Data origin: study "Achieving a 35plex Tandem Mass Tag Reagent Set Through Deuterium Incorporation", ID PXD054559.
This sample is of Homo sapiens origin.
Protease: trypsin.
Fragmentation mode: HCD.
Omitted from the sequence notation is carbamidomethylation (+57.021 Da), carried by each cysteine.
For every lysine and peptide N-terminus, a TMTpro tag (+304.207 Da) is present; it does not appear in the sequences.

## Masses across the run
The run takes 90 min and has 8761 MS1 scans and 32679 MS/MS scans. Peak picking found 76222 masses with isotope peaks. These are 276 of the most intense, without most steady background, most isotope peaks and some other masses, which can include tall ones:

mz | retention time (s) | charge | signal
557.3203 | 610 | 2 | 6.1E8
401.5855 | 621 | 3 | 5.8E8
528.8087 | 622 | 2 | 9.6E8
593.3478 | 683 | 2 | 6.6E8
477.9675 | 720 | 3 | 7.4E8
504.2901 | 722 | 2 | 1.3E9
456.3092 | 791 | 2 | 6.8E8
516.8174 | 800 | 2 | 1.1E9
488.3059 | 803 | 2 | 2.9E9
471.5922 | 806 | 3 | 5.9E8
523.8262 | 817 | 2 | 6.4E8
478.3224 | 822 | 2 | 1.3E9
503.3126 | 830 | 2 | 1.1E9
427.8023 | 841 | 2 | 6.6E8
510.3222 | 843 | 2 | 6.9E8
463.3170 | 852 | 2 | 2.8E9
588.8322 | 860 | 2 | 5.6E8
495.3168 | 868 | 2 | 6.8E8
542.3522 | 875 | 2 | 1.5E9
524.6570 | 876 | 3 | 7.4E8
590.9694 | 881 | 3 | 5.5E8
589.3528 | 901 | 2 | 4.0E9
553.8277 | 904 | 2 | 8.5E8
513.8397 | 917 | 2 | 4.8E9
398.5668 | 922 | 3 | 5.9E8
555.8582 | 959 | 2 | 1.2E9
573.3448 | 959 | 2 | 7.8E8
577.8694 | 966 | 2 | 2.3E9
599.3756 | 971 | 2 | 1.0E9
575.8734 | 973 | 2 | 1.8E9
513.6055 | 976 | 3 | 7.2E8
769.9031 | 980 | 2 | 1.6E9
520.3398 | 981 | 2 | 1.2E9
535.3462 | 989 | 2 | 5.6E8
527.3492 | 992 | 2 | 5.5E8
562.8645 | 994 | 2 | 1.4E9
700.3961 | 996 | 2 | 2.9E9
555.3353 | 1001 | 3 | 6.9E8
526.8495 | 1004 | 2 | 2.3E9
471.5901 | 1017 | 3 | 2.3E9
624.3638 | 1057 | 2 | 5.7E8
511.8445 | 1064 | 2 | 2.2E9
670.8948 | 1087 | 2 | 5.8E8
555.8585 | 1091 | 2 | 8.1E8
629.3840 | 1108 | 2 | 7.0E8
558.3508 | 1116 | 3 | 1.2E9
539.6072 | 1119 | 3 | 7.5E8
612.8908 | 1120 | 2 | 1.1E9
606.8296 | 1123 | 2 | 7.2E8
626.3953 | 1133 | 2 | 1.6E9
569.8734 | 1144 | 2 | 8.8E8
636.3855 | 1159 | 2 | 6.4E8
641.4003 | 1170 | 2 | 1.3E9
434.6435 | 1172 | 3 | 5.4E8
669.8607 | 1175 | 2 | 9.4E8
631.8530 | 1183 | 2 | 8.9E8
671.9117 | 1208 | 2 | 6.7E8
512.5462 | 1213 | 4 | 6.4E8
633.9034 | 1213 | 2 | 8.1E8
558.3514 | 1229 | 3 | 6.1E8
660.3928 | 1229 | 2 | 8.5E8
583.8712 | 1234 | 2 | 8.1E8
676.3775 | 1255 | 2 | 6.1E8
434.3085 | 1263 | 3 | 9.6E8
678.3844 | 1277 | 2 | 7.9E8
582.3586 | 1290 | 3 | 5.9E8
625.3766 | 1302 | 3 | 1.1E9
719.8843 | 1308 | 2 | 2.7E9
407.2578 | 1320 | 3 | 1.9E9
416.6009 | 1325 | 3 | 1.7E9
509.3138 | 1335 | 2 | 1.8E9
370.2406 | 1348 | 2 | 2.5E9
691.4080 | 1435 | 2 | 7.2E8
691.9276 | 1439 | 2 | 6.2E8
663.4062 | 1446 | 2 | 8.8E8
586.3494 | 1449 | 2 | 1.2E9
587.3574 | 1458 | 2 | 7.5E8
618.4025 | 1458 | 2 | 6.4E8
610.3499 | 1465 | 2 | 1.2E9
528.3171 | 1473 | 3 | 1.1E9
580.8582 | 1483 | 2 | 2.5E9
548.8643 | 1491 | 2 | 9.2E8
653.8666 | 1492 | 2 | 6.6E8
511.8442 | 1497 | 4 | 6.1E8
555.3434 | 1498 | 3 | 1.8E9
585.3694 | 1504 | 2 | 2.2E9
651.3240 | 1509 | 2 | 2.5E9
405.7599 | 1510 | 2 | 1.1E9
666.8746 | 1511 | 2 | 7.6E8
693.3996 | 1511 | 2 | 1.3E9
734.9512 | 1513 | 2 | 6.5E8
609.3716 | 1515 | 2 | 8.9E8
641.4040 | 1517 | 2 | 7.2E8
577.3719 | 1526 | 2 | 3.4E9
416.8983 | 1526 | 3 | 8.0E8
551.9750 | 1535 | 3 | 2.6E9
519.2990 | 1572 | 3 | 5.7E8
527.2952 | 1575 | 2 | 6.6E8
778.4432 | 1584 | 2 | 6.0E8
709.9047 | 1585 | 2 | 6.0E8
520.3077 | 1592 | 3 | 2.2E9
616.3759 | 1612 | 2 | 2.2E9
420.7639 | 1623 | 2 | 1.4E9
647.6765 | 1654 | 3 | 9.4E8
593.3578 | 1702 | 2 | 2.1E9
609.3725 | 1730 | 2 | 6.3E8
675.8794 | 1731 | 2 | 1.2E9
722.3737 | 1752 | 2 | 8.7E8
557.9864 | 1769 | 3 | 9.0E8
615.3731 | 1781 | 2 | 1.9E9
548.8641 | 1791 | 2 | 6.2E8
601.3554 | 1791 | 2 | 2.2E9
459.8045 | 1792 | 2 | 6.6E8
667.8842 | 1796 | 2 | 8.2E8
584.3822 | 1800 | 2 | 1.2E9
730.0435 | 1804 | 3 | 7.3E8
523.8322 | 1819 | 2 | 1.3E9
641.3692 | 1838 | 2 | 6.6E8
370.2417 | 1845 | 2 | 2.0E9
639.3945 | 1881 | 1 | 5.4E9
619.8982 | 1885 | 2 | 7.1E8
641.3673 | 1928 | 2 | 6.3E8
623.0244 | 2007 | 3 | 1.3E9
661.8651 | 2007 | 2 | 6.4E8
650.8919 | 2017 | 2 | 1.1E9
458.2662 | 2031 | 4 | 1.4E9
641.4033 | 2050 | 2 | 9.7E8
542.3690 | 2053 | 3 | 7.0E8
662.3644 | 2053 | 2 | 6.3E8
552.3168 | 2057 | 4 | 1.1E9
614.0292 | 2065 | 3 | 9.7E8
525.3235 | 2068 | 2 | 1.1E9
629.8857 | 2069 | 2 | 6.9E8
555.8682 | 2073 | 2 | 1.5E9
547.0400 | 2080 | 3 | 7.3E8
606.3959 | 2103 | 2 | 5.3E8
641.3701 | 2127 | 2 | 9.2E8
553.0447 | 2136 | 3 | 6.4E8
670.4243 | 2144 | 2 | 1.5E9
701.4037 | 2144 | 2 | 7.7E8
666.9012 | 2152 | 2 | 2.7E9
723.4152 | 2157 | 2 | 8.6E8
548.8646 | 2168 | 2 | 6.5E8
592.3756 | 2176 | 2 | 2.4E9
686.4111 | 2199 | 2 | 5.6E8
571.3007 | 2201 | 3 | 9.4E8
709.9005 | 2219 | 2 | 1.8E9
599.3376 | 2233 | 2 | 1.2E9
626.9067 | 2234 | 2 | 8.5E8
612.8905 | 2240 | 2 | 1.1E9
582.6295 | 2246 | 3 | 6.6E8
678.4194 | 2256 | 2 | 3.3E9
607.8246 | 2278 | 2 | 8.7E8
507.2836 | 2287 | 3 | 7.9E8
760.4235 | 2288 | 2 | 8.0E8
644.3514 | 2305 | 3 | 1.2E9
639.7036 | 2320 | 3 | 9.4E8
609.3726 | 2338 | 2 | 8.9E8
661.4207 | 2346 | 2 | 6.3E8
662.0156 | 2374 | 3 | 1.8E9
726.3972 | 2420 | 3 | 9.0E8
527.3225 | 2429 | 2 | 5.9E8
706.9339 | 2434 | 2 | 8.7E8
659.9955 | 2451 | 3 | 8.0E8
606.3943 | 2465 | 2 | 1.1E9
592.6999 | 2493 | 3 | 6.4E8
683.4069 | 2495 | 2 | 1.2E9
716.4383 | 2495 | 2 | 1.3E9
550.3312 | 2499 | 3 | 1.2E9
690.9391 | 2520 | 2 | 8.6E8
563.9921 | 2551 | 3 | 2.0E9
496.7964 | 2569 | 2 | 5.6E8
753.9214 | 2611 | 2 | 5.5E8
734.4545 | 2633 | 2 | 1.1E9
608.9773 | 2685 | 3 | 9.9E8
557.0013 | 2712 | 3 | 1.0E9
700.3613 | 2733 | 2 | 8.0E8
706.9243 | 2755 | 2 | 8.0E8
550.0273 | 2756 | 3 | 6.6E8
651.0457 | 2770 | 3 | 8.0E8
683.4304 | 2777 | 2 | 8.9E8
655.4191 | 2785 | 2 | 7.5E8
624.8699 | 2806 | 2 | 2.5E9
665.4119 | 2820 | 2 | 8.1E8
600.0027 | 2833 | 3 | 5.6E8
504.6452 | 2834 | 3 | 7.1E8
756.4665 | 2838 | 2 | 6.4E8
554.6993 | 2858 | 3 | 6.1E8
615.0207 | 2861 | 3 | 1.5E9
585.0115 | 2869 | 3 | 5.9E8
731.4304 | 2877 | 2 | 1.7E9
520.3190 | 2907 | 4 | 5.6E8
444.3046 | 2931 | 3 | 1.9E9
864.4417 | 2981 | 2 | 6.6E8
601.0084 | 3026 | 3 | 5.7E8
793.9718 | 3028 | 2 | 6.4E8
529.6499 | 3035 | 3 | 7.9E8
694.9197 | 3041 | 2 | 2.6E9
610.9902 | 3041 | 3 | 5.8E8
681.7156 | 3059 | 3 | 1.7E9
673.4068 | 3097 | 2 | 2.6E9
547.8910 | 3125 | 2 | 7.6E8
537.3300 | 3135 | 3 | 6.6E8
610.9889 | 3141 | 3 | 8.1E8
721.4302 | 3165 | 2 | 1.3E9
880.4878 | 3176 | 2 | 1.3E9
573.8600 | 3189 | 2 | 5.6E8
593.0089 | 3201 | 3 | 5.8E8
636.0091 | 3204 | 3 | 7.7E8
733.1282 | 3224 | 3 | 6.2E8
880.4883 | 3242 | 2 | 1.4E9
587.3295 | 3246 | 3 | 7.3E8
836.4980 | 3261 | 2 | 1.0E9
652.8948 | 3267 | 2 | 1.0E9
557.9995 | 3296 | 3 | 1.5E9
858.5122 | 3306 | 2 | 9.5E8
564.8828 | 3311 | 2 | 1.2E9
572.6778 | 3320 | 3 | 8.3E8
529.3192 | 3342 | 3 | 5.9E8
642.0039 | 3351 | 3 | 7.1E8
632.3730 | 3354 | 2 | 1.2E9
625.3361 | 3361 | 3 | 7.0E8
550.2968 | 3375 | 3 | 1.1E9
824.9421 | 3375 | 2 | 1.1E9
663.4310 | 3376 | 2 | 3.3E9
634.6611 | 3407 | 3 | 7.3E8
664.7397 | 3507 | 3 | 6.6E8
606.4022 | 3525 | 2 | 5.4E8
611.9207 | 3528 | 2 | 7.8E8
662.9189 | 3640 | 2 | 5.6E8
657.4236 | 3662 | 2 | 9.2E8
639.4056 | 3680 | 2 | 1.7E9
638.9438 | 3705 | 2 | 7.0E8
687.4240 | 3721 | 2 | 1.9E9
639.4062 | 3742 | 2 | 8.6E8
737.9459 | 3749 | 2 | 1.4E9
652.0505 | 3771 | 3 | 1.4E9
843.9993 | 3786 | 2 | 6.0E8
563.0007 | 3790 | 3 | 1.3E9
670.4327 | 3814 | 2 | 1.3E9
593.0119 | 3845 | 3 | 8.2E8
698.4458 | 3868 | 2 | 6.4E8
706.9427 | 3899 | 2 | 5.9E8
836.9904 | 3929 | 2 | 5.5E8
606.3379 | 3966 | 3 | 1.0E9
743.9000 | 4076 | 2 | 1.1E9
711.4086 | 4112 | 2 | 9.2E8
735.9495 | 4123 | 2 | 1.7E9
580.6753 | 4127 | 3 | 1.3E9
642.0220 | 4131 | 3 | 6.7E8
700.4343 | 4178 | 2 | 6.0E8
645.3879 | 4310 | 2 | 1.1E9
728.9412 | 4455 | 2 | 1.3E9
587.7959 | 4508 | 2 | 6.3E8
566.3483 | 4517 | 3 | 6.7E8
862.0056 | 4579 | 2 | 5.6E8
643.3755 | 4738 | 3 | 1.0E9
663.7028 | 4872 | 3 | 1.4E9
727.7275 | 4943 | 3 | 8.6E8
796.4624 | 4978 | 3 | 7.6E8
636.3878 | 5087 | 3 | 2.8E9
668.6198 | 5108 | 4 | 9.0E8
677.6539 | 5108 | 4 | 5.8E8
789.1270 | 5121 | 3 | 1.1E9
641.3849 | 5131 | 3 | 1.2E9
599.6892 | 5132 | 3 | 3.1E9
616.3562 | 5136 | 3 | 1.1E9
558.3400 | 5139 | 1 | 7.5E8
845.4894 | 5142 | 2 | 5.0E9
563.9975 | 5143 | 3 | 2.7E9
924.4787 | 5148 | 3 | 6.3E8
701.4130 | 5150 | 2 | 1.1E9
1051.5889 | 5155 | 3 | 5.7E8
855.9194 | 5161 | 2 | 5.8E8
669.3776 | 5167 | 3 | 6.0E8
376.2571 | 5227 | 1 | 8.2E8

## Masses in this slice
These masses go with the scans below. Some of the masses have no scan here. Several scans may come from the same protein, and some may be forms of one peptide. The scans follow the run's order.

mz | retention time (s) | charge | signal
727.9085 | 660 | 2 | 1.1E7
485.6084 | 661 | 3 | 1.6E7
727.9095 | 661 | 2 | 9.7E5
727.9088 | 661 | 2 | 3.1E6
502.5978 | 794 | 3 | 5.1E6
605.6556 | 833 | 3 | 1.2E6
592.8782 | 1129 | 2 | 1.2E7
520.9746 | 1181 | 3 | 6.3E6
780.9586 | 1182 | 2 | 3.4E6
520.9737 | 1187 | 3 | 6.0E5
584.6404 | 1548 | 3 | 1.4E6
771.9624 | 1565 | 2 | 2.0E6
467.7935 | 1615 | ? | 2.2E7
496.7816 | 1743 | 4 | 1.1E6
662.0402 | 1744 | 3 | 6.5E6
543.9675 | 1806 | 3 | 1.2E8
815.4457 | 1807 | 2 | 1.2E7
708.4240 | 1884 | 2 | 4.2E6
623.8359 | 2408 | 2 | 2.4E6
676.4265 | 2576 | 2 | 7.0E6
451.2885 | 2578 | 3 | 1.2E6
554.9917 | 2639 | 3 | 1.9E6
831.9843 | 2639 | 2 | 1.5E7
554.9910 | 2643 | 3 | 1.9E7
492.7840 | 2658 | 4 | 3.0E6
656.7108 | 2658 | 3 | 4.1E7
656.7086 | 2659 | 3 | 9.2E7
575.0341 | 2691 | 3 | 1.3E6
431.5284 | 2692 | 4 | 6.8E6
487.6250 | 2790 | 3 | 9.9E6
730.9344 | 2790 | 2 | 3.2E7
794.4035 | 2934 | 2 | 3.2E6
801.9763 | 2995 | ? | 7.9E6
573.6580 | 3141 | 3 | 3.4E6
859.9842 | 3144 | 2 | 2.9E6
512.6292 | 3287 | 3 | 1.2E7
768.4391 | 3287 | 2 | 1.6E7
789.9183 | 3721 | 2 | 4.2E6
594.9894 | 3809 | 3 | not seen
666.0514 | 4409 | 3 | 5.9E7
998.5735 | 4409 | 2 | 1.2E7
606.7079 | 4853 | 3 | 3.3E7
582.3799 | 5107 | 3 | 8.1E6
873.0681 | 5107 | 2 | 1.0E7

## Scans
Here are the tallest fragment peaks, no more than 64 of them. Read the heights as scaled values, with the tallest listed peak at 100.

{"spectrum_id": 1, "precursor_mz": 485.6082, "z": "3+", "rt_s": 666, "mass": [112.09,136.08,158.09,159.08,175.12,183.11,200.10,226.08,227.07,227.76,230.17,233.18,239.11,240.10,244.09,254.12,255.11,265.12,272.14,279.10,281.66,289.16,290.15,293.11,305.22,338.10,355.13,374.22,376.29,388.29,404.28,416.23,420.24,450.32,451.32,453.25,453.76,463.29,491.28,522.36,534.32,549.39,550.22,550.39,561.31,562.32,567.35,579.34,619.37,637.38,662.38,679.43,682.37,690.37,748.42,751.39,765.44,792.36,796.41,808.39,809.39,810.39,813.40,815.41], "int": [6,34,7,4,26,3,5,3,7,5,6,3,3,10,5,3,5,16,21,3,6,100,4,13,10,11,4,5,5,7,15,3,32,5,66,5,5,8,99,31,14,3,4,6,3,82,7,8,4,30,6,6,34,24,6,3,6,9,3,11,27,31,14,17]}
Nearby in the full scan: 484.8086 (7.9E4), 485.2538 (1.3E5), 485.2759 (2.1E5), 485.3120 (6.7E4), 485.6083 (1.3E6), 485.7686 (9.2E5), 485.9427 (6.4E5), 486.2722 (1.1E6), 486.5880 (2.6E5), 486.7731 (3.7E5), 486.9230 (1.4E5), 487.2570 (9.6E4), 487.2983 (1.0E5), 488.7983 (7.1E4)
Best candidate: DAAQQDAK, very high, 99%
Protein: Ubiquitin domain-containing protein UBFD1 (UBFD1, O14562)
Peak annotations: 200.10 int AQ, 244.09 int QD, 305.22 cleaved tag, 374.22 y4-H2O++, 420.24 b1+, 451.32 y1+, 463.29 a2+, 491.28 b2+, 522.36 y2+, 534.32 a3+, 562.32 b3+, 619.37 y3-H2O+, 637.38 y3+, 662.38 a4+, 690.37 b4+, 748.42 y4-NH3+, 765.44 y4+

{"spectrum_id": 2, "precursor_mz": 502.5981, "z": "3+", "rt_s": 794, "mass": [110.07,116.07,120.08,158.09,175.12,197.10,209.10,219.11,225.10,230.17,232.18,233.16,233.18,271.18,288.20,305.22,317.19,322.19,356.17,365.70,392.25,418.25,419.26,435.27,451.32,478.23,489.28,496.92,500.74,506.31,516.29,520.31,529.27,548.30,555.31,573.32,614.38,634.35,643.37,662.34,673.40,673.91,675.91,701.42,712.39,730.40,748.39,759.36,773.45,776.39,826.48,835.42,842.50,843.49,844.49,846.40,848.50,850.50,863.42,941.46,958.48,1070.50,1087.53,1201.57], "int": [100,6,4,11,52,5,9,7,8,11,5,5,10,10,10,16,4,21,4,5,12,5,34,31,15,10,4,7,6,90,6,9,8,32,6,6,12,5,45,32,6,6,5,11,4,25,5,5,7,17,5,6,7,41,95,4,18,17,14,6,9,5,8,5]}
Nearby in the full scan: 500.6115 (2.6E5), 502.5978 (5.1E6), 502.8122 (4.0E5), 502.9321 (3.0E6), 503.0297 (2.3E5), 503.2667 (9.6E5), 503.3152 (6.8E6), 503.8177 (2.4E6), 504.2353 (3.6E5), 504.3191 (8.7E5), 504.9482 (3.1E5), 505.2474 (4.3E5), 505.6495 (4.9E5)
Best candidate: NENNSHAFIR, very high, 99%
Protein: Sister chromatid cohesion protein PDS5 homolog B (PDS5B, Q9NTI5)
Peak annotations: 110.07 Imm-H, 120.08 Imm-F, 158.09 y1-NH3+, 175.12 y1+, 197.10 int SH-CO, 209.10 int HA, 219.11 int AF, 225.10 int SH, 271.18 y2-NH3+, 288.20 y2+, 305.22 cleaved tag, 322.19 y5++, 356.17 int HAF, 365.70 y6++, 418.25 y3-NH3+, 419.26 b1+, 435.27 y3+, 489.28 y4-NH3+, 496.92 precursor-NH3+++, 500.74 b6++, 506.31 y4+, 520.31 a2+, 548.30 b2+, 634.35 a3+, 643.37 y5+, 662.34 b3+, 712.39 y6-H2O+, 730.40 y6+, 748.39 a4+, 759.36 b4-NH3+, 776.39 b4+, 835.42 a5+, 846.40 b5-NH3+, 863.42 b5+, 941.46 y8-NH3+, 958.48 y8+, 1070.50 y9-NH3+, 1087.53 y9+

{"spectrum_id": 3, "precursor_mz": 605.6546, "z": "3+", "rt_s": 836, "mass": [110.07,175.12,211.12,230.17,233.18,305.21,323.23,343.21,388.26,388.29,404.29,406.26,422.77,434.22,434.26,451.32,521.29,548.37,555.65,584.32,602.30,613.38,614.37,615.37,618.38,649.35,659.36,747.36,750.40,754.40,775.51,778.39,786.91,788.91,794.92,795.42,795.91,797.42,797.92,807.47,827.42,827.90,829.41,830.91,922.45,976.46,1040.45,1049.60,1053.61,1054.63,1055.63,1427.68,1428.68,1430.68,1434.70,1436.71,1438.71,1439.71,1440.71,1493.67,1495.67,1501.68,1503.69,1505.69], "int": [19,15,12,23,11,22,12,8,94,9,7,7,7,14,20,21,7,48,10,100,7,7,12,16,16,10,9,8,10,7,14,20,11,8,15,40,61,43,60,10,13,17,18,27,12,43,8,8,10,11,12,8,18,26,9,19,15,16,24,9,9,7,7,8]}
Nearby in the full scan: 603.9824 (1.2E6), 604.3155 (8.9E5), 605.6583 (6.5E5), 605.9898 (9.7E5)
Best candidate: ESQEM[Oxidation]DARPK, very high, 99%
Protein: Adaptin ear-binding coat-associated protein 1 (NECAP1, Q8NC96)
Peak annotations: 305.21 cleaved tag, 388.26 y4++, 406.26 a1+, 434.26 b1+, 451.32 y1+, 521.29 b2+, 548.37 y2+, 584.32 precursor-CH4SO+++, 649.35 b3+, 750.40 a4+, 775.51 y4+, 778.39 b4+, 976.46 b6-CH4SO+, 1040.45 b6+

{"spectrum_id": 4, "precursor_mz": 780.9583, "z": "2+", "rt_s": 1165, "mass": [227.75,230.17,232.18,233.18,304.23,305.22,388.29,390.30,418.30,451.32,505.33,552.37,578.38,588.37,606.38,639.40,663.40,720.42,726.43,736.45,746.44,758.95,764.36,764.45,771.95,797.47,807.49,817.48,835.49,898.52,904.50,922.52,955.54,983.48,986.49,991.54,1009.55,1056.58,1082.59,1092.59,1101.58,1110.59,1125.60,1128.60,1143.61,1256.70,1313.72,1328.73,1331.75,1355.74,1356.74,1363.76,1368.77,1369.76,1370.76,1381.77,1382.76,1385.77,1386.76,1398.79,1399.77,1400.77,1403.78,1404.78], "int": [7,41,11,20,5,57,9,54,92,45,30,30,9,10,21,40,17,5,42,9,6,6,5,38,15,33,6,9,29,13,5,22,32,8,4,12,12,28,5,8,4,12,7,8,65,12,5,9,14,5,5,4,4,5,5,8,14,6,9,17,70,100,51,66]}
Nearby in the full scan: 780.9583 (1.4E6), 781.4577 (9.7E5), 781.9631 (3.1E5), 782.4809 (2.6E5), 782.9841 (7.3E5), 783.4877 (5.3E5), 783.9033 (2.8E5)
Best candidate: ISTGTASSTK, very high, 99%
Protein: Cytospin-A (SPECC1L, Q69YQ0)
Peak annotations: 305.22 cleaved tag, 390.30 a1+, 418.30 b1+, 451.32 y1+, 505.33 b2+, 552.37 y2+, 578.38 a3+, 588.37 b3-H2O+, 606.38 b3+, 639.40 y3+, 663.40 b4+, 726.43 y4+, 736.45 a5+, 746.44 b5-H2O+, 764.45 b5+, 771.95 precursor-H2O++, 797.47 y5+, 807.49 a6+, 817.48 b6-H2O+, 835.49 b6+, 898.52 y6+, 904.50 b7-H2O+, 922.52 b7+, 955.54 y7+, 991.54 b8-H2O+, 1009.55 b8+, 1056.58 y8+, 1082.59 a9+, 1092.59 b9-H2O+, 1110.59 b9+, 1125.60 y9-H2O+, 1143.61 y9+

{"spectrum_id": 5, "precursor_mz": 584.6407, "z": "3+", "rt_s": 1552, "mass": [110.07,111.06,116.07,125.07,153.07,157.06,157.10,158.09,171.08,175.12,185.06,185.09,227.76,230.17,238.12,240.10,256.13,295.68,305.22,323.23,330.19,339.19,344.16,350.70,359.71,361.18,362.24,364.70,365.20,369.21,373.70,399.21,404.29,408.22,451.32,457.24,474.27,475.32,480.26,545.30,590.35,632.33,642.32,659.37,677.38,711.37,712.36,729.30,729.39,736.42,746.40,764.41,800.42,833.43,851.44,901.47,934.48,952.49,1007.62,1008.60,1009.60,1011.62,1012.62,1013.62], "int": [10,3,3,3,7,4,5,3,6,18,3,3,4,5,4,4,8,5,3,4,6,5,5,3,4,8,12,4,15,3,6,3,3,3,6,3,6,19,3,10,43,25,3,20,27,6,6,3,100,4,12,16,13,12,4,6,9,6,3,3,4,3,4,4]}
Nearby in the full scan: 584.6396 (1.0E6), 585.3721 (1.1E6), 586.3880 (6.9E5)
Best candidate: GLDSSSTAPSALGER, very high, 99%
Protein: Period circadian protein homolog 1 (PER1, O15534)
Peak annotations: 157.10 int PS-CO, 158.09 y1-NH3+, 175.12 y1+, 185.09 int PS, 238.12 int APS-H2O, 256.13 int APS, 305.22 cleaved tag, 344.16 y3-NH3+, 361.18 y3+, 362.24 b1+, 365.20 y7++, 369.21 int PSAL, 457.24 y4-NH3+, 474.27 y4+, 475.32 b2+, 545.30 y5+, 590.35 b3+, 632.33 y6+, 659.37 b4-H2O+, 677.38 b4+, 711.37 y7-H2O+, 712.36 y7-NH3+, 729.39 y7+, 736.42 a5+, 746.40 b5-H2O+, 764.41 b5+, 800.42 y8+, 833.43 b6-H2O+, 851.44 b6+, 901.47 y9+, 934.48 b7-H2O+, 952.49 b7+

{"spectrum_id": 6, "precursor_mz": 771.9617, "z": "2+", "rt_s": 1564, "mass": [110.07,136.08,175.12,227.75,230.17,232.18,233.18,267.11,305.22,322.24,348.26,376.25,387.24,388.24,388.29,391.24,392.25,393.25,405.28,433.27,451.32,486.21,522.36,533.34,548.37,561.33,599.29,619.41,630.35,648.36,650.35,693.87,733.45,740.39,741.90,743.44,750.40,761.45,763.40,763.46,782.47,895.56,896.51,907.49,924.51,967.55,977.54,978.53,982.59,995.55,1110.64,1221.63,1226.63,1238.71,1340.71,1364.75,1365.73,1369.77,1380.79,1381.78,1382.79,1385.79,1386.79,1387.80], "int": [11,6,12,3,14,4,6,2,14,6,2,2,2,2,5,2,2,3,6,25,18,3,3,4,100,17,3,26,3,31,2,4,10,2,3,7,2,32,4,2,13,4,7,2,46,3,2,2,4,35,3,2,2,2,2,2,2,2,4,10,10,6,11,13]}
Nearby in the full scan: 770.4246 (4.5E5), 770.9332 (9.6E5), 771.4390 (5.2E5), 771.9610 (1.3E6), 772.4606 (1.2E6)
Best candidate: QQSLYAPK, very high, 99%
Protein: Mediator of RNA polymerase II transcription subunit 26 (MED26, O95402)
Peak annotations: 136.08 Imm-Y, 305.22 cleaved tag, 405.28 a1+, 433.27 b1+, 451.32 y1+, 533.34 a2+, 548.37 y2+, 561.33 b2+, 619.41 y3+, 630.35 b3-H2O+, 648.36 b3+, 733.45 a4+, 743.44 b4-H2O+, 761.45 b4+, 782.47 y4+, 895.56 y5+, 896.51 a5+, 907.49 b5-NH3+, 924.51 b5+, 967.55 a6+, 977.54 b6-H2O+, 978.53 b6-NH3+, 982.59 y6+, 995.55 b6+, 1110.64 y7+

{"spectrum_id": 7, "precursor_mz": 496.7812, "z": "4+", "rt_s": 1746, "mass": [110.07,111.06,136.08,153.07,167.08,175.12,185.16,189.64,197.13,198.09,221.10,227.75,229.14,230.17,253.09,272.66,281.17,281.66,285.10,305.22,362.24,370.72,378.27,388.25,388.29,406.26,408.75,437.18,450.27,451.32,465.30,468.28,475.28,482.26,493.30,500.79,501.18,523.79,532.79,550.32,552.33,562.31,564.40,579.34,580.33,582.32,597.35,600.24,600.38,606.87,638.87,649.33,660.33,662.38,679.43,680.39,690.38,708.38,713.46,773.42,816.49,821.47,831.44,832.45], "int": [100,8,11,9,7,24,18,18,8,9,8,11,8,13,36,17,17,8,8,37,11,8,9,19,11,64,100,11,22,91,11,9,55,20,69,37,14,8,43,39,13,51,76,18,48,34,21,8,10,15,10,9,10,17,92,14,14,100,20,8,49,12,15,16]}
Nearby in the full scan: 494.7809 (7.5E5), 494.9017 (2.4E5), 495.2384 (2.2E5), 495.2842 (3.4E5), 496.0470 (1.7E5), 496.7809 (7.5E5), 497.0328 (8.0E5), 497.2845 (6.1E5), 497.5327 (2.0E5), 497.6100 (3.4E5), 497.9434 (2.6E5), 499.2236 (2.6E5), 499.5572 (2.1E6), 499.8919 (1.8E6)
Best candidate: TSSQLVTM[Oxidation]HDLK, very high, 99%
Protein: General transcription factor 3C polypeptide 5 (GTF3C5, Q9Y5Q8)
Peak annotations: 110.07 Imm-H, 253.09 int HD, 285.10 int M[Oxidation]H, 305.22 cleaved tag, 378.27 a1+, 406.26 b1+, 408.75 y4++, 450.27 y5-CH4SO++, 451.32 y1+, 465.30 a2+, 475.28 b2-H2O+, 482.26 y5++, 493.30 b2+, 500.79 y6-CH4SO++, 501.18 int TM[Oxidation]HD, 523.79 y6-H2O++, 532.79 y6++, 550.32 y7-CH4SO++, 552.33 a3+, 562.31 b3-H2O+, 564.40 y2+, 580.33 b3+, 582.32 y7++, 606.87 y8-CH4SO++, 638.87 y8++, 679.43 y3+, 680.39 a4+, 690.38 b4-H2O+, 708.38 b4+, 816.49 y4+, 821.47 b5+

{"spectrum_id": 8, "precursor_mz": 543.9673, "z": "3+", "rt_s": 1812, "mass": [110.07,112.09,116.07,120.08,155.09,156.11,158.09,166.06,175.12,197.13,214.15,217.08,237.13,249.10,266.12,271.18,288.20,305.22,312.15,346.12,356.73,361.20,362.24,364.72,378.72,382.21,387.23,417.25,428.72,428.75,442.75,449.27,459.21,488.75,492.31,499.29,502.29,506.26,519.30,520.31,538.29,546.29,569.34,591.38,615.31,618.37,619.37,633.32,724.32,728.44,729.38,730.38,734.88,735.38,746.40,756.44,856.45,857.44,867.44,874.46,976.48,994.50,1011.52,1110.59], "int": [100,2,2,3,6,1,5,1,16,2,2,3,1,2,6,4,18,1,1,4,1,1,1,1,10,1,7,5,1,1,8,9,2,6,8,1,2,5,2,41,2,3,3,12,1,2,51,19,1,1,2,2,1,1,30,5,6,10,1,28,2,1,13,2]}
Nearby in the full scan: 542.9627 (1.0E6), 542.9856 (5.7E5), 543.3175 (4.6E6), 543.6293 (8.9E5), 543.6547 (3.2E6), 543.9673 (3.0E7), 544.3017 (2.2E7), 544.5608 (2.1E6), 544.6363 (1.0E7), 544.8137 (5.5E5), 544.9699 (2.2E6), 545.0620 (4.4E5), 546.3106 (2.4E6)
Best candidate: GSAVHQLSEELR, very high, 99%
Protein: Epiplakin (EPPK1, P58107)
Peak annotations: 110.07 Imm-H, 112.09 Imm-R-NH3, 158.09 y1-NH3+, 175.12 y1+, 217.08 int SE, 237.13 int VH, 266.12 int HQ, 271.18 y2-NH3+, 288.20 y2+, 305.22 cleaved tag, 346.12 int SEE, 362.24 b1+, 378.72 b5++, 417.25 y3+, 442.75 b6++, 449.27 b2+, 459.21 int LSEE, 492.31 a3+, 499.29 b7++, 502.29 b3-H2O+, 506.26 y8++, 520.31 b3+, 538.29 precursor-NH3+++, 546.29 y4+, 591.38 a4+, 615.31 y5-H2O+, 619.37 b4+, 633.32 y5+, 728.44 a5+, 729.38 y6-NH3+, 746.40 y6+, 756.44 b5+, 856.45 y7-H2O+, 857.44 y7-NH3+, 874.46 y7+, 994.50 y8-NH3+, 1011.52 y8+, 1110.59 y9+

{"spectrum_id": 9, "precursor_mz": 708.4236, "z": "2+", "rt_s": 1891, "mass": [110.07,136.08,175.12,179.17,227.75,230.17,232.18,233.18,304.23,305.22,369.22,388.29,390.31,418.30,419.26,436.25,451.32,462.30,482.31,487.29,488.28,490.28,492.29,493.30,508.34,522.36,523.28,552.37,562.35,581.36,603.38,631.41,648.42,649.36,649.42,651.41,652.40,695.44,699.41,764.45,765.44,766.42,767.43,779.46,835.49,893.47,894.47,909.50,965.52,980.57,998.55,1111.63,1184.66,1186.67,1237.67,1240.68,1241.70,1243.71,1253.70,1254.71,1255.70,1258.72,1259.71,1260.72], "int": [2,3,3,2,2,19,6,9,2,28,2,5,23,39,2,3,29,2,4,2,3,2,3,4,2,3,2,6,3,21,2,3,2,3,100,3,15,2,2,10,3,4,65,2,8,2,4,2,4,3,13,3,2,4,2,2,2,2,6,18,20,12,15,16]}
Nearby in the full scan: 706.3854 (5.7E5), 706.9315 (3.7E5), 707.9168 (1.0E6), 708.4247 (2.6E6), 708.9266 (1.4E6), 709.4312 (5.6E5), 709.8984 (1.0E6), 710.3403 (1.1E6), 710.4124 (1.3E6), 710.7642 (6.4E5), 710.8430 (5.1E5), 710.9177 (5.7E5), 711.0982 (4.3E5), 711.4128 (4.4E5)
Best candidate: IYADPTK, very high, 99%
Protein: General transcription factor 3C polypeptide 5 (GTF3C5, Q9Y5Q8)
Peak annotations: 136.08 Imm-Y, 305.22 cleaved tag, 390.31 a1+, 418.30 b1+, 451.32 y1+, 552.37 y2+, 581.36 b2+, 631.41 y3-H2O+, 649.42 y3+, 652.40 b3+, 699.41 precursor-H2O++, 764.45 y4+, 767.43 b4+, 835.49 y5+, 998.55 y6+

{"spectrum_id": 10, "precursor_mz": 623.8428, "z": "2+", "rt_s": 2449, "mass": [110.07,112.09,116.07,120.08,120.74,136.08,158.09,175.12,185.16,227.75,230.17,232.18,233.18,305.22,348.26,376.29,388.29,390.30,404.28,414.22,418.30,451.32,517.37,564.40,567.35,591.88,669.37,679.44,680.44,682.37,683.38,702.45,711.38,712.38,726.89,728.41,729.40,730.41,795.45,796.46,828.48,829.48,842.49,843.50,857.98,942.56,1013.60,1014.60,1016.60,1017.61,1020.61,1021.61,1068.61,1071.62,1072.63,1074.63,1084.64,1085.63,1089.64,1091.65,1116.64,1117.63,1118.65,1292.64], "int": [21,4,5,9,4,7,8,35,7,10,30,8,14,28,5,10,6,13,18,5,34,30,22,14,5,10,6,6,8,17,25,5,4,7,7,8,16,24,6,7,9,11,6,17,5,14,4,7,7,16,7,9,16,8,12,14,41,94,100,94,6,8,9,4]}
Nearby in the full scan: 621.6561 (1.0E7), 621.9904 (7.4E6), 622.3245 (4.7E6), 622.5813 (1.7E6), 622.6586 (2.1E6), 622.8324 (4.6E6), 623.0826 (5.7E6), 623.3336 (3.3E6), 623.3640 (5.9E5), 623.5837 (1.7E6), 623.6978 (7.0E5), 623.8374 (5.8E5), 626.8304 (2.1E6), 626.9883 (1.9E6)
Best candidate: unknown

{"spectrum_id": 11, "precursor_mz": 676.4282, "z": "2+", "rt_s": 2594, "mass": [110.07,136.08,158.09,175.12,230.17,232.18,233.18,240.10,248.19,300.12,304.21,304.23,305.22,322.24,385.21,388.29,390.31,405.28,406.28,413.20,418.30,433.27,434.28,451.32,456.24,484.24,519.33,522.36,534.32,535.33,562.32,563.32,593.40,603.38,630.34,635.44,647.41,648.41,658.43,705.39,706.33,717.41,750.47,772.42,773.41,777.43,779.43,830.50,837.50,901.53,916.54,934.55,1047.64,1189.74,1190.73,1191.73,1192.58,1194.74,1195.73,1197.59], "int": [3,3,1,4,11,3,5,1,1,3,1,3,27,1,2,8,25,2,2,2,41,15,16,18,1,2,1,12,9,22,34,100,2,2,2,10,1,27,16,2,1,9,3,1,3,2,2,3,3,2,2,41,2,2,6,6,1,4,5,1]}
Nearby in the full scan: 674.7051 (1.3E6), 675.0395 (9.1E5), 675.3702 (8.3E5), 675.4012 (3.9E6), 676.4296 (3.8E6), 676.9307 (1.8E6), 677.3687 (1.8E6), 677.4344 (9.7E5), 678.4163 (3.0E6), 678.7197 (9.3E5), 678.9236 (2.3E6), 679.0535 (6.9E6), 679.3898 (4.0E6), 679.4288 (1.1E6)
Best candidate: IPSDIAK, very high, 99%
Protein: CCR4-NOT transcription complex subunit 6 (CNOT6, Q9ULM6)
Peak annotations: 300.12 int PSD, 305.22 cleaved tag, 390.31 a1+, 413.20 int PSDI, 418.30 b1+, 451.32 y1+, 484.24 int PSDIA, 522.36 y2+, 635.44 y3+, 717.41 b4+, 750.47 y4+, 830.50 b5+, 837.50 y5+, 901.53 b6+, 916.54 y6-H2O+, 934.55 y6+

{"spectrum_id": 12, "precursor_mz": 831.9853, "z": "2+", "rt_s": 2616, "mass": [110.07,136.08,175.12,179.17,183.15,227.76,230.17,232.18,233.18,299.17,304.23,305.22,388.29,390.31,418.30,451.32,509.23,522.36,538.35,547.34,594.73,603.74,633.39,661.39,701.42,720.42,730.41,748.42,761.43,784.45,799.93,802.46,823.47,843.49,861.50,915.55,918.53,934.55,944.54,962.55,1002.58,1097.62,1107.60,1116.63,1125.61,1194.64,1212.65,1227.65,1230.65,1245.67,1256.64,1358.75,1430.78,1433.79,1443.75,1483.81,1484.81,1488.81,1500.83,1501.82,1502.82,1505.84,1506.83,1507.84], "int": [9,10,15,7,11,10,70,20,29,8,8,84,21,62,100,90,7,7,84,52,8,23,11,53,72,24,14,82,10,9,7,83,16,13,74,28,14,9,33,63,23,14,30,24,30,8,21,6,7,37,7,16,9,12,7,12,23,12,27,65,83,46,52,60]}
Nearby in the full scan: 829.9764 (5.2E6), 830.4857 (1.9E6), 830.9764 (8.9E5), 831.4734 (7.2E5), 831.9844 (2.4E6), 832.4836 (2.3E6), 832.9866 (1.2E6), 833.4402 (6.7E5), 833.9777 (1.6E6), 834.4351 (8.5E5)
Best candidate: IENSLTYSK, very high, 99%
Protein: ELMO domain-containing protein 2 (ELMOD2, Q8IZ81)
Peak annotations: 136.08 Imm-Y, 305.22 cleaved tag, 390.31 a1+, 418.30 b1+, 451.32 y1+, 538.35 y2+, 547.34 b2+, 633.39 a3+, 661.39 b3+, 701.42 y3+, 720.42 a4+, 730.41 b4-H2O+, 748.42 b4+, 784.45 y4-H2O+, 802.46 y4+, 823.47 precursor-NH3++, 843.49 b5-H2O+, 861.50 b5+, 915.55 y5+, 934.55 a6+, 944.54 b6-H2O+, 962.55 b6+, 1002.58 y6+, 1097.62 a7+, 1107.60 b7-H2O+, 1116.63 y7+, 1125.61 b7+, 1194.64 b8-H2O+, 1212.65 b8+, 1227.65 y8-H2O+, 1245.67 y8+

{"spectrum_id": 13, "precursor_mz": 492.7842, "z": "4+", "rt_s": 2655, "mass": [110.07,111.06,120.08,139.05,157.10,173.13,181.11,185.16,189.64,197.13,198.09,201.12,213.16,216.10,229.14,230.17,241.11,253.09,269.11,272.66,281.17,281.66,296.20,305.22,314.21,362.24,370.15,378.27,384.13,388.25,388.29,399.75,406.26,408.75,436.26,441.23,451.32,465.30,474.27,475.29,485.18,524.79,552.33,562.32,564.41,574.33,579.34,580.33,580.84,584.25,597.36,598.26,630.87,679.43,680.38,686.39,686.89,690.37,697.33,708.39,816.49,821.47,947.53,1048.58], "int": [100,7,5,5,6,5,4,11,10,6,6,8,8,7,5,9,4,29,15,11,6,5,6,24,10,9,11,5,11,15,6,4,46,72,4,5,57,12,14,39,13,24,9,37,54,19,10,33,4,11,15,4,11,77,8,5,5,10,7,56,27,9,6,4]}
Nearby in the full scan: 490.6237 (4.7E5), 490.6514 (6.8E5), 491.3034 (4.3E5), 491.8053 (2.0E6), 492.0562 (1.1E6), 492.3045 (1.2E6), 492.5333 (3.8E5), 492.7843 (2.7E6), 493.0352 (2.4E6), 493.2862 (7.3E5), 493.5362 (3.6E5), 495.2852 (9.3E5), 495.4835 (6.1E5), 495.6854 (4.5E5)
Compared with scan 7, the neutral mass is about 15.99 Da lighter. Recurring here: scan 7's b3+, b4+, b5+, y1+, y2+, y3+, y4+ and y4++. Shifted by that mass, divided by the ion's charge: scan 7's y5++ to 474.27, y6++ to 524.79, y7++ to 574.33, y8++ to 630.87.
Best candidate: TSSQLVTMHDLK, very high, 99%
Protein: General transcription factor 3C polypeptide 5 (GTF3C5, Q9Y5Q8)
Peak annotations: 110.07 Imm-H, 173.13 int VT-CO, 185.16 int LV-CO, 198.09 int SQ-H2O, 201.12 int VT, 213.16 int LV, 216.10 int SQ, 241.11 int MH-CO, 253.09 int HD, 269.11 int MH, 296.20 int LVT-H2O, 305.22 cleaved tag, 314.21 int LVT, 370.15 int TMH, 378.27 a1+, 384.13 int MHD, 399.75 y4-H2O++, 406.26 b1+, 408.75 y4++, 451.32 y1+, 465.30 a2+, 474.27 y5++, 475.29 b2-H2O+, 485.18 int TMHD, 524.79 y6++, 552.33 a3+, 562.32 b3-H2O+, 564.41 y2+, 574.33 y7++, 580.33 b3+, 630.87 y8++, 679.43 y3+, 686.39 y9-NH3++, 686.89 y9-NH3++ iso1, 690.37 b4-H2O+, 708.39 b4+, 816.49 y4+, 821.47 b5+, 947.53 y5+, 1048.58 y6+

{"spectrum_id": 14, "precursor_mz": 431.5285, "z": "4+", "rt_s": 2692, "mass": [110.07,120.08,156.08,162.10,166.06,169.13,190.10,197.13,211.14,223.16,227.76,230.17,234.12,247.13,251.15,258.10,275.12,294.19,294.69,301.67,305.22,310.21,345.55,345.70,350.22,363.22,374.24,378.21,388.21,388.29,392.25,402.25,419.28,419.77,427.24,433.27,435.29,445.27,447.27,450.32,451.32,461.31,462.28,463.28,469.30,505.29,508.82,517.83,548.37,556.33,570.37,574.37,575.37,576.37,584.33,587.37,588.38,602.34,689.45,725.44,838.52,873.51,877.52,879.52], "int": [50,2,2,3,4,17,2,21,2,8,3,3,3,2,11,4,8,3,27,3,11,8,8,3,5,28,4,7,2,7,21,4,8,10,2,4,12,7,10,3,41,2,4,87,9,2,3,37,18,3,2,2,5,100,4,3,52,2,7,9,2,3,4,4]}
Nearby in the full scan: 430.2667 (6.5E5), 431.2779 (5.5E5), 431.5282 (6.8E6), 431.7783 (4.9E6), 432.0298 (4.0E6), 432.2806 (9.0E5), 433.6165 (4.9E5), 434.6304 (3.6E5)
Best candidate: SALLPVLHHK, very high, 99%
Protein: Sister chromatid cohesion protein PDS5 homolog B (PDS5B, Q9NTI5)
Peak annotations: 110.07 Imm-H, 169.13 int PV-CO, 197.13 int PV, 211.14 int LP, 223.16 int LH-CO, 247.13 int HH-CO, 251.15 int LH, 275.12 int HH, 294.69 y2++, 305.22 cleaved tag, 310.21 int LPV, 345.55 y6+++, 350.22 int VLH, 363.22 y3++, 388.21 int LHH, 392.25 b1+, 419.77 y4++, 435.29 a2+, 445.27 b2-H2O+, 447.27 int PVLH, 451.32 y1+, 463.28 b2+, 469.30 y5++, 517.83 y6++, 548.37 a3+, 570.37 y2-H2O+, 574.37 y7++, 576.37 b3+, 584.33 int PVLHH, 588.38 y2+, 689.45 b4+, 725.44 y3+, 838.52 y4+

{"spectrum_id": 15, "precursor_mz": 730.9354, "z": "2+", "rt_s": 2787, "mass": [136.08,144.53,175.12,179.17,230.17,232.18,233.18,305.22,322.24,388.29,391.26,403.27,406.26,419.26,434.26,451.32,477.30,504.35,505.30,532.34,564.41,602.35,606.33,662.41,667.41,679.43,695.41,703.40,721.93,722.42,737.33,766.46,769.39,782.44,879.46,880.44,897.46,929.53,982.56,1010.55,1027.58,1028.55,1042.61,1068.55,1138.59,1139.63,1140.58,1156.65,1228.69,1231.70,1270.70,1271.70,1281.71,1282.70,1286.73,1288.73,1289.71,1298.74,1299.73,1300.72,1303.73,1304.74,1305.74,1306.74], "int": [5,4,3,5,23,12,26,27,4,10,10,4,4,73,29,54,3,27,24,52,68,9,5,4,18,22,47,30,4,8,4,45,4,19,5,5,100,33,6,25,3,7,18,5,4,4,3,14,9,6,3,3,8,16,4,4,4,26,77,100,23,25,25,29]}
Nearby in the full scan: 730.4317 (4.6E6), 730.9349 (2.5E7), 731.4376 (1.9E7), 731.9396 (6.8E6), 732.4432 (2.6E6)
Best candidate: NLYSDLK, very high, 99%
Protein: All-trans-retinol 13,14-reductase (RETSAT, Q6NUM9)
Peak annotations: 136.08 Imm-Y, 305.22 cleaved tag, 391.26 a1+, 419.26 b1+, 451.32 y1+, 504.35 a2+, 532.34 b2+, 564.41 y2+, 667.41 a3+, 679.43 y3+, 695.41 b3+, 721.93 precursor-H2O++, 722.42 precursor-NH3++, 766.46 y4+, 782.44 b4+, 879.46 b5-H2O+, 880.44 b5-NH3+, 897.46 b5+, 929.53 y5+, 982.56 a6+, 1010.55 b6+, 1042.61 y6+

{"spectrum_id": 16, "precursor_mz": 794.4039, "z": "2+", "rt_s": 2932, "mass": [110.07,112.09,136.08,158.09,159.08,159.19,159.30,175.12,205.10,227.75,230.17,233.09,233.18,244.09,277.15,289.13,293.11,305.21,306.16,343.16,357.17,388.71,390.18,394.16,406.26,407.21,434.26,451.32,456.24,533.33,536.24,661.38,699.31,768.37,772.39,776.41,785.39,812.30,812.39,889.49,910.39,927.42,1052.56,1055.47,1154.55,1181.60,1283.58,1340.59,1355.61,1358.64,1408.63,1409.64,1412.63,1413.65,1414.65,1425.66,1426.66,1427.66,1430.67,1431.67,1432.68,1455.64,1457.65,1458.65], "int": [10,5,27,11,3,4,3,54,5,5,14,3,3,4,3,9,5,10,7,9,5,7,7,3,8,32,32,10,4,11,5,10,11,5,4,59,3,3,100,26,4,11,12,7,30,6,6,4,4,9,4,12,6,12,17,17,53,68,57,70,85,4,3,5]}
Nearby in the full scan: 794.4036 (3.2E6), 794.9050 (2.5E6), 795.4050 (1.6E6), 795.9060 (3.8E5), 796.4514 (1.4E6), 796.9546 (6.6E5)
Best candidate: EVQDLYETMR, very high, 99%
Protein: Transcriptional adapter 2-alpha (TADA2A, O75478)
Peak annotations: 112.09 Imm-R-NH3, 136.08 Imm-Y, 158.09 y1-NH3+, 175.12 y1+, 205.10 int TM-CO, 233.09 int TM, 244.09 int QD, 277.15 int LY, 289.13 y2-NH3+, 293.11 int YE, 305.21 cleaved tag, 306.16 y2+, 343.16 int VQD, 357.17 int QDL, 390.18 y3-NH3+, 394.16 int YET, 406.26 a1+, 407.21 y3+, 434.26 b1+, 533.33 b2+, 536.24 y4+, 661.38 b3+, 699.31 y5+, 776.41 b4+, 785.39 precursor-H2O++, 812.39 y6+, 889.49 b5+, 910.39 y7-NH3+, 927.42 y7+, 1052.56 b6+, 1055.47 y8+, 1154.55 y9+, 1181.60 b7+

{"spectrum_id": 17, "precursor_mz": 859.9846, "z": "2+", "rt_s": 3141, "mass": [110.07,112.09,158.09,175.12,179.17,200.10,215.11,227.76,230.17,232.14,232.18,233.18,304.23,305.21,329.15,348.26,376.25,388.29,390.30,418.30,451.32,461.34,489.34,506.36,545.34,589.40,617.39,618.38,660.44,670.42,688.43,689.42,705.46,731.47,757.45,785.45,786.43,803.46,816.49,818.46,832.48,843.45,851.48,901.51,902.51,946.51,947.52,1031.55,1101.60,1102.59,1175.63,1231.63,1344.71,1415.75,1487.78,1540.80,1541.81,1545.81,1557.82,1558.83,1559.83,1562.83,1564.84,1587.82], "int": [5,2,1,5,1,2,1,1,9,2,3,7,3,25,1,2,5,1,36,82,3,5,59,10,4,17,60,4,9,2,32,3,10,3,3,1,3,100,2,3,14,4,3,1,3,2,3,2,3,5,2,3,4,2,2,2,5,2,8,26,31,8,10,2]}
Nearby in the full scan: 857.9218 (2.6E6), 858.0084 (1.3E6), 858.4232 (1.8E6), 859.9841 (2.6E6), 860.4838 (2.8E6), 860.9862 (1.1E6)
Best candidate: ALEAEQVEITVGR, very high, 99%
Protein: Epiplakin (EPPK1, P58107)
Peak annotations: 112.09 Imm-R-NH3, 158.09 y1-NH3+, 175.12 y1+, 215.11 y2-NH3+, 232.14 y2+, 305.21 cleaved tag, 348.26 a1+, 376.25 b1+, 461.34 a2+, 489.34 b2+, 545.34 y5+, 618.38 b3+, 689.42 b4+, 818.46 b5+, 851.48 precursor-NH3++, 901.51 y8+, 946.51 b6+, 947.52 b6+ iso1, 1101.60 y10+

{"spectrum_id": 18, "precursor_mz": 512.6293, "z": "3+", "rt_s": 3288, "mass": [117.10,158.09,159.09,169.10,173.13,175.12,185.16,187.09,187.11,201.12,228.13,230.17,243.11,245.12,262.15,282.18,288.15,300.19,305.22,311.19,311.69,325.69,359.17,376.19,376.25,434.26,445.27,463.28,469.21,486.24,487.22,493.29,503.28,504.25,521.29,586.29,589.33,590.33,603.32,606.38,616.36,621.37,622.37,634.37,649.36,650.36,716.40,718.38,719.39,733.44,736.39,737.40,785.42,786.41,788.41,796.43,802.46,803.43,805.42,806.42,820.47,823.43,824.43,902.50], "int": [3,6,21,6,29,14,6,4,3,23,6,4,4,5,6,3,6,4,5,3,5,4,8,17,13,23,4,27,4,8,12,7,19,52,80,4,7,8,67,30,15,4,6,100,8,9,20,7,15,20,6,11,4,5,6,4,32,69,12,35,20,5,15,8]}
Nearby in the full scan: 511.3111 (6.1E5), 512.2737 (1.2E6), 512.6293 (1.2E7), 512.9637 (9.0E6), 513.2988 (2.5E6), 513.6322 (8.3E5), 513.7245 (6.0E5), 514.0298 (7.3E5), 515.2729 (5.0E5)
Best candidate: ESLVSLVQNSR, very high, 99%
Protein: Protein MIS12 homolog (MIS12, Q9H081)
Peak annotations: 158.09 y1-NH3+, 169.10 int VS-H2O, 173.13 int SL-CO, 175.12 y1+, 187.11 int VS, 201.12 int SL, 228.13 int VQ, 243.11 int QN, 245.12 y2-NH3+, 262.15 y2+, 282.18 int SLV-H2O, 300.19 int SLV, 305.22 cleaved tag, 359.17 y3-NH3+, 376.19 y3+, 434.26 b1+, 486.24 y4-H2O+, 487.22 y4-NH3+, 493.29 a2+, 503.28 b2-H2O+, 504.25 y4+, 521.29 b2+, 586.29 y5-NH3+, 603.32 y5+, 606.38 a3+, 616.36 b3-H2O+, 634.37 b3+, 716.40 y6+, 733.44 b4+, 785.42 y7-H2O+, 786.41 y7-NH3+, 802.46 b5-H2O+, 803.43 y7+, 820.47 b5+, 902.50 y8+

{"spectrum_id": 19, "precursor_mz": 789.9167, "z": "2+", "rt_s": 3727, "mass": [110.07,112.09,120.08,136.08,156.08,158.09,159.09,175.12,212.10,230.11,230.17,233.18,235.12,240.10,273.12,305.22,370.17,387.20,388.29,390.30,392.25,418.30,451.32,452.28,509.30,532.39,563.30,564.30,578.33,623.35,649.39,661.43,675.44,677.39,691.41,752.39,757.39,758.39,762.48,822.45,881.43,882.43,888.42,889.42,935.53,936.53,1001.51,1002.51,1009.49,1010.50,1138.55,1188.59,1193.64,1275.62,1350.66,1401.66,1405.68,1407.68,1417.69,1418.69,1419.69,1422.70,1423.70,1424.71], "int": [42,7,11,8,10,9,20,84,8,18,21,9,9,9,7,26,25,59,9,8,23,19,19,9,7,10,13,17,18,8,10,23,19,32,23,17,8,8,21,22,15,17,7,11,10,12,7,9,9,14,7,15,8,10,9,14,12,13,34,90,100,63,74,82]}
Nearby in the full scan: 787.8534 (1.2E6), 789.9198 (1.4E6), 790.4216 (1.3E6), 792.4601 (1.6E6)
Best candidate: SWIMLQEPDR, very high, 99%
Protein: CCR4-NOT transcription complex subunit 6 (CNOT6, Q9ULM6)
Peak annotations: 112.09 Imm-R-NH3, 158.09 y1-NH3+, 159.09 Imm-W, 175.12 y1+, 273.12 y2-NH3+, 305.22 cleaved tag, 370.17 y3-NH3+, 387.20 y3+, 392.25 b1+, 578.33 b2+, 691.41 b3+, 757.39 y6+, 822.45 b4+, 888.42 y7+, 935.53 b5+, 936.53 b5+ iso1, 1001.51 y8+

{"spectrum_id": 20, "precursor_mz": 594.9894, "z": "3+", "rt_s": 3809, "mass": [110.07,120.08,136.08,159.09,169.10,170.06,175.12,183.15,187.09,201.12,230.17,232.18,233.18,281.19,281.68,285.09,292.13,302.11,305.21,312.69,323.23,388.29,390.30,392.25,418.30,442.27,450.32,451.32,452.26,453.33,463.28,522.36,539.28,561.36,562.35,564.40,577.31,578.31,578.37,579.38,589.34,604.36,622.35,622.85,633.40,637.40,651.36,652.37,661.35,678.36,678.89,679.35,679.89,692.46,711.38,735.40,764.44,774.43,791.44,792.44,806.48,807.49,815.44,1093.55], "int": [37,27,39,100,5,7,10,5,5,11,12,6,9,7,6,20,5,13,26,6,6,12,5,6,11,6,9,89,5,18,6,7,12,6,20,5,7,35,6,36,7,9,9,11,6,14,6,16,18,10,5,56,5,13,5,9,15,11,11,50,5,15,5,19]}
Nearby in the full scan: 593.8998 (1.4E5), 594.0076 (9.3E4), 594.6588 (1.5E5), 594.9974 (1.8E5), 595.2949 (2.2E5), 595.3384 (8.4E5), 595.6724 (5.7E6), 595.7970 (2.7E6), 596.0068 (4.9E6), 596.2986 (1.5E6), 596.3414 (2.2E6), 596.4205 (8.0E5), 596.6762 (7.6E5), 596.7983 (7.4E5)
Best candidate: M[Oxidation]SIYQAMWK as its M+1 isotope, high, 95%
Protein: Epiplakin (EPPK1, P58107)
Peak annotations: 136.08 Imm-Y, 159.09 Imm-W, 305.21 cleaved tag, 451.32 y1+, 452.26 b1+, 539.28 b2+, 622.35 y7++, 622.85 y7++ iso1, 637.40 y2+, 652.37 b3+, 815.44 b4+

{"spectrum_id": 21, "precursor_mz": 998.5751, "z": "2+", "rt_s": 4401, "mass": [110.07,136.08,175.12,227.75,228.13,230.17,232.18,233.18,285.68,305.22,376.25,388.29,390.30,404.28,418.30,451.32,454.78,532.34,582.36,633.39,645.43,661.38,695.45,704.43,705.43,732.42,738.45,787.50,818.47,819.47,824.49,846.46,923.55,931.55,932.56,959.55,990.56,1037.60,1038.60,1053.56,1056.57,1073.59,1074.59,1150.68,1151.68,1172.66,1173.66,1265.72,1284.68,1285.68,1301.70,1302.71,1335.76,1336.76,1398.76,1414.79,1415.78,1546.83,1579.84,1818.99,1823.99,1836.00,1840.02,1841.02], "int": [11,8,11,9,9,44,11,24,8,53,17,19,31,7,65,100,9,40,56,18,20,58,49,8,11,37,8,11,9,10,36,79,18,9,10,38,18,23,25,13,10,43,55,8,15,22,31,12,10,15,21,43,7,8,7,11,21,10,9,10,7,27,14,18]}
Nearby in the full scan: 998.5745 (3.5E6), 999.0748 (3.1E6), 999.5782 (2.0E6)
Best candidate: LNEANLNVELMK, very high, 99%
Protein: N-terminal kinase-like protein (SCYL1, Q96KG9)
Peak annotations: 228.13 int NL, 305.22 cleaved tag, 390.30 a1+, 418.30 b1+, 451.32 y1+, 532.34 b2+, 582.36 y2+, 633.39 a3+, 661.38 b3+, 695.45 y3+, 704.43 a4+, 732.42 b4+, 818.47 a5+, 819.47 a5+ iso1, 824.49 y4+, 846.46 b5+, 923.55 y5+, 931.55 a6+, 932.56 a6+ iso1, 959.55 b6+, 1037.60 y6+, 1038.60 y6+ iso1, 1056.57 b7-NH3+, 1073.59 b7+, 1074.59 b7+ iso1, 1150.68 y7+, 1172.66 b8+, 1173.66 b8+ iso1, 1284.68 b9-NH3+, 1285.68 b9-NH3+ iso1, 1301.70 b9+, 1335.76 y9+, 1336.76 y9+ iso1, 1414.79 b10+

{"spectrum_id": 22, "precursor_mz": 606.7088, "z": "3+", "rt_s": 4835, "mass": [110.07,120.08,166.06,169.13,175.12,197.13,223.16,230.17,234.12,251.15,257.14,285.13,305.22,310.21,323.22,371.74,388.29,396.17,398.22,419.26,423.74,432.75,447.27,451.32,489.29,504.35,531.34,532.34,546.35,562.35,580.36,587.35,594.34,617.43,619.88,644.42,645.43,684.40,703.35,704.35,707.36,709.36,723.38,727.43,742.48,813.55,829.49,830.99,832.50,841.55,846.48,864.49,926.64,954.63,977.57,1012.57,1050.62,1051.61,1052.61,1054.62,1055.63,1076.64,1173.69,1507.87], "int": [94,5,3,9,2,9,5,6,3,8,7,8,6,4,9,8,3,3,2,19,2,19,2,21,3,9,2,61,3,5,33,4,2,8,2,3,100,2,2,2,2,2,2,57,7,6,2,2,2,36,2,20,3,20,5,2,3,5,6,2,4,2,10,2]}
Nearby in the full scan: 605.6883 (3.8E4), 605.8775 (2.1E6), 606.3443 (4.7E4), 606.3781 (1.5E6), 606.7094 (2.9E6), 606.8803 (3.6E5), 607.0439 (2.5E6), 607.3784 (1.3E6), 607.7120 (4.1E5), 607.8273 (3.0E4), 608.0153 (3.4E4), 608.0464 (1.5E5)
Best candidate: NLLPVLHFEK, very high, 99%
Protein: F-box only protein 5 (FBXO5, Q9UKT4)
Peak annotations: 110.07 Imm-H, 120.08 Imm-F, 169.13 int PV-CO, 197.13 int PV, 223.16 int LH-CO, 251.15 int LH, 257.14 int HF-CO, 285.13 int HF, 305.22 cleaved tag, 310.21 int LPV, 398.22 int LHF, 419.26 b1+, 423.74 y4-H2O++, 432.75 y4++, 447.27 int PVLH, 451.32 y1+, 489.29 y5++, 504.35 a2+, 532.34 b2+, 546.35 b7++, 562.35 y2-H2O+, 580.36 y2+, 587.35 y7++, 594.34 int PVLHF, 617.43 a3+, 619.88 b8++, 645.43 b3+, 684.40 b9++, 727.43 y3+, 742.48 b4+, 813.55 a5+, 841.55 b5+, 846.48 y4-H2O+, 864.49 y4+, 926.64 a6+, 954.63 b6+, 977.57 y5+, 1076.64 y6+, 1173.69 y7+

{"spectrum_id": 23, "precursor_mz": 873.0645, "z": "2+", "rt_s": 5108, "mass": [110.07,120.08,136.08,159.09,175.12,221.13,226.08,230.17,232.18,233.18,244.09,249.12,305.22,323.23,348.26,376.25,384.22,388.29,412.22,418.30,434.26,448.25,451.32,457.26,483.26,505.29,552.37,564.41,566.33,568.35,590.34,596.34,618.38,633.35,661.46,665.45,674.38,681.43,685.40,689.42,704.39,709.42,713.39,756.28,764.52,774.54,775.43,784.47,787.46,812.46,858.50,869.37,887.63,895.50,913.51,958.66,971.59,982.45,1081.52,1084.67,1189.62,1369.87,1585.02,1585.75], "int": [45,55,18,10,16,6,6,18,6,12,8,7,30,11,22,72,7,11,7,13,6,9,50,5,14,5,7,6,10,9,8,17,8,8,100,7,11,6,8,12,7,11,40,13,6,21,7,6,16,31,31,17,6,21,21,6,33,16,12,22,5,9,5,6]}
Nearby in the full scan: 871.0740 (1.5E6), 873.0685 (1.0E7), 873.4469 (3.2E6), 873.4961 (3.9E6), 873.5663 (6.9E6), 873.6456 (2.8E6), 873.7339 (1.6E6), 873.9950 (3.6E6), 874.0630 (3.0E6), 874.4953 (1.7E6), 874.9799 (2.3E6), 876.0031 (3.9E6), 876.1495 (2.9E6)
Best candidate: APGSGLALLPLK, very high, 99%
Protein: Epiplakin (EPPK1, P58107)
Peak annotations: 305.22 cleaved tag, 348.26 a1+, 376.25 b1+, 412.22 int PGSGL, 451.32 y1+, 483.26 int PGSGLA, 564.41 y2+, 661.46 y3+, 674.38 b5+, 774.54 y4+, 787.46 b6+, 858.50 b7+, 887.63 y5+, 958.66 y6+, 971.59 b8+, 1084.67 b9+, 1369.87 y11+

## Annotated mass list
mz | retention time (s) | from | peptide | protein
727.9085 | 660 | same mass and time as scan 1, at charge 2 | DAAQQDAK | UBFD1
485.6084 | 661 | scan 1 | DAAQQDAK | UBFD1
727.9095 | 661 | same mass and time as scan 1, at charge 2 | DAAQQDAK | UBFD1
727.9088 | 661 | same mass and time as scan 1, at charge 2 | DAAQQDAK | UBFD1
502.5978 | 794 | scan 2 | NENNSHAFIR | PDS5B
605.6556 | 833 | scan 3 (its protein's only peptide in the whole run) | ESQEM[Oxidation]DARPK | NECAP1 (rests on one peptide)
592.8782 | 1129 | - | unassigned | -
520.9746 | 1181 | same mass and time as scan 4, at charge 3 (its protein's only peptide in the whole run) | ISTGTASSTK | SPECC1L (rests on one peptide)
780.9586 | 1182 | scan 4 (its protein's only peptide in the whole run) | ISTGTASSTK | SPECC1L (rests on one peptide)
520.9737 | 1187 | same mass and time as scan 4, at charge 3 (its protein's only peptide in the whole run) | ISTGTASSTK | SPECC1L (rests on one peptide)
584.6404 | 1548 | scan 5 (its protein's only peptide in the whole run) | GLDSSSTAPSALGER | PER1 (rests on one peptide)
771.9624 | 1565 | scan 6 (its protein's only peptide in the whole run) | QQSLYAPK | MED26 (rests on one peptide)
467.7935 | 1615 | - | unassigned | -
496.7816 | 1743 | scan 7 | TSSQLVTM[Oxidation]HDLK | GTF3C5
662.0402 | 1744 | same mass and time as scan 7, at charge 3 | TSSQLVTM[Oxidation]HDLK | GTF3C5
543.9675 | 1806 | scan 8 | GSAVHQLSEELR | EPPK1
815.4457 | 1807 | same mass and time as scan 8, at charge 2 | GSAVHQLSEELR | EPPK1
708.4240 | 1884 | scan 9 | IYADPTK | GTF3C5
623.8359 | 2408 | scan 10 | unassigned | -
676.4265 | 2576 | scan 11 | IPSDIAK | CNOT6
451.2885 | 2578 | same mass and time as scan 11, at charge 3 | IPSDIAK | CNOT6
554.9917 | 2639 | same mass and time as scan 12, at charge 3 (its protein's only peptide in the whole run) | IENSLTYSK | ELMOD2 (rests on one peptide)
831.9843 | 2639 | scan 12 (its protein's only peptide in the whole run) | IENSLTYSK | ELMOD2 (rests on one peptide)
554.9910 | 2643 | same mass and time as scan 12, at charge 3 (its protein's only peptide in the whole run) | IENSLTYSK | ELMOD2 (rests on one peptide)
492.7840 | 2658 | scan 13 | TSSQLVTMHDLK | GTF3C5
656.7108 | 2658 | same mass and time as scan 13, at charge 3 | TSSQLVTMHDLK | GTF3C5
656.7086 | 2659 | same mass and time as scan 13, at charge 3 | TSSQLVTMHDLK | GTF3C5
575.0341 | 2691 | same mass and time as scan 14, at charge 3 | SALLPVLHHK | PDS5B
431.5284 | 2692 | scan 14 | SALLPVLHHK | PDS5B
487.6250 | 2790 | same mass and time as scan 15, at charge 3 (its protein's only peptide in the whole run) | NLYSDLK | RETSAT (rests on one peptide)
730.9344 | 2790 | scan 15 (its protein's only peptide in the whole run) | NLYSDLK | RETSAT (rests on one peptide)
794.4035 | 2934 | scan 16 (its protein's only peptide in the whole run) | EVQDLYETMR | TADA2A (rests on one peptide)
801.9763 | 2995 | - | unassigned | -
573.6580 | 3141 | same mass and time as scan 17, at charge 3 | ALEAEQVEITVGR | EPPK1
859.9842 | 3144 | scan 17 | ALEAEQVEITVGR | EPPK1
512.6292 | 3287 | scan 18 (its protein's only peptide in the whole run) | ESLVSLVQNSR | MIS12 (rests on one peptide)
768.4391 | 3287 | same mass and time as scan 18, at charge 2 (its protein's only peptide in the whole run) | ESLVSLVQNSR | MIS12 (rests on one peptide)
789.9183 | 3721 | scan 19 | SWIMLQEPDR | CNOT6
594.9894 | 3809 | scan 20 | M[Oxidation]SIYQAMWK as its M+1 isotope | EPPK1
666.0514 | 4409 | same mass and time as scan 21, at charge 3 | LNEANLNVELMK | SCYL1
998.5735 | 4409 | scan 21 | LNEANLNVELMK | SCYL1
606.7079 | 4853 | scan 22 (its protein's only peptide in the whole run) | NLLPVLHFEK | FBXO5 (rests on one peptide)
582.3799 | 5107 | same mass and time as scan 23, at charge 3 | APGSGLALLPLK | EPPK1
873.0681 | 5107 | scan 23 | APGSGLALLPLK | EPPK1

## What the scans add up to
- Scans 2 and 14: 2 peptides of Sister chromatid cohesion protein PDS5 homolog B (PDS5B, Q9NTI5). These scans cover residues 708-717 and 1032-1041 of its 1447 residues.
- Scans 7, 9 and 13: 2 peptides of General transcription factor 3C polypeptide 5 (GTF3C5, Q9Y5Q8). These scans cover residues 52-58 and 356-367 of its 519 residues.
- Scans 8, 17, 20 and 23: 4 peptides of Epiplakin (EPPK1, P58107). These scans cover residues 221-232, 2102-2114, 2243-2251 and 2421-2432 of its 5088 residues.
- Scans 11 and 19: 2 peptides of CCR4-NOT transcription complex subunit 6 (CNOT6, Q9ULM6). These scans cover residues 66-72 and 173-182 of its 557 residues.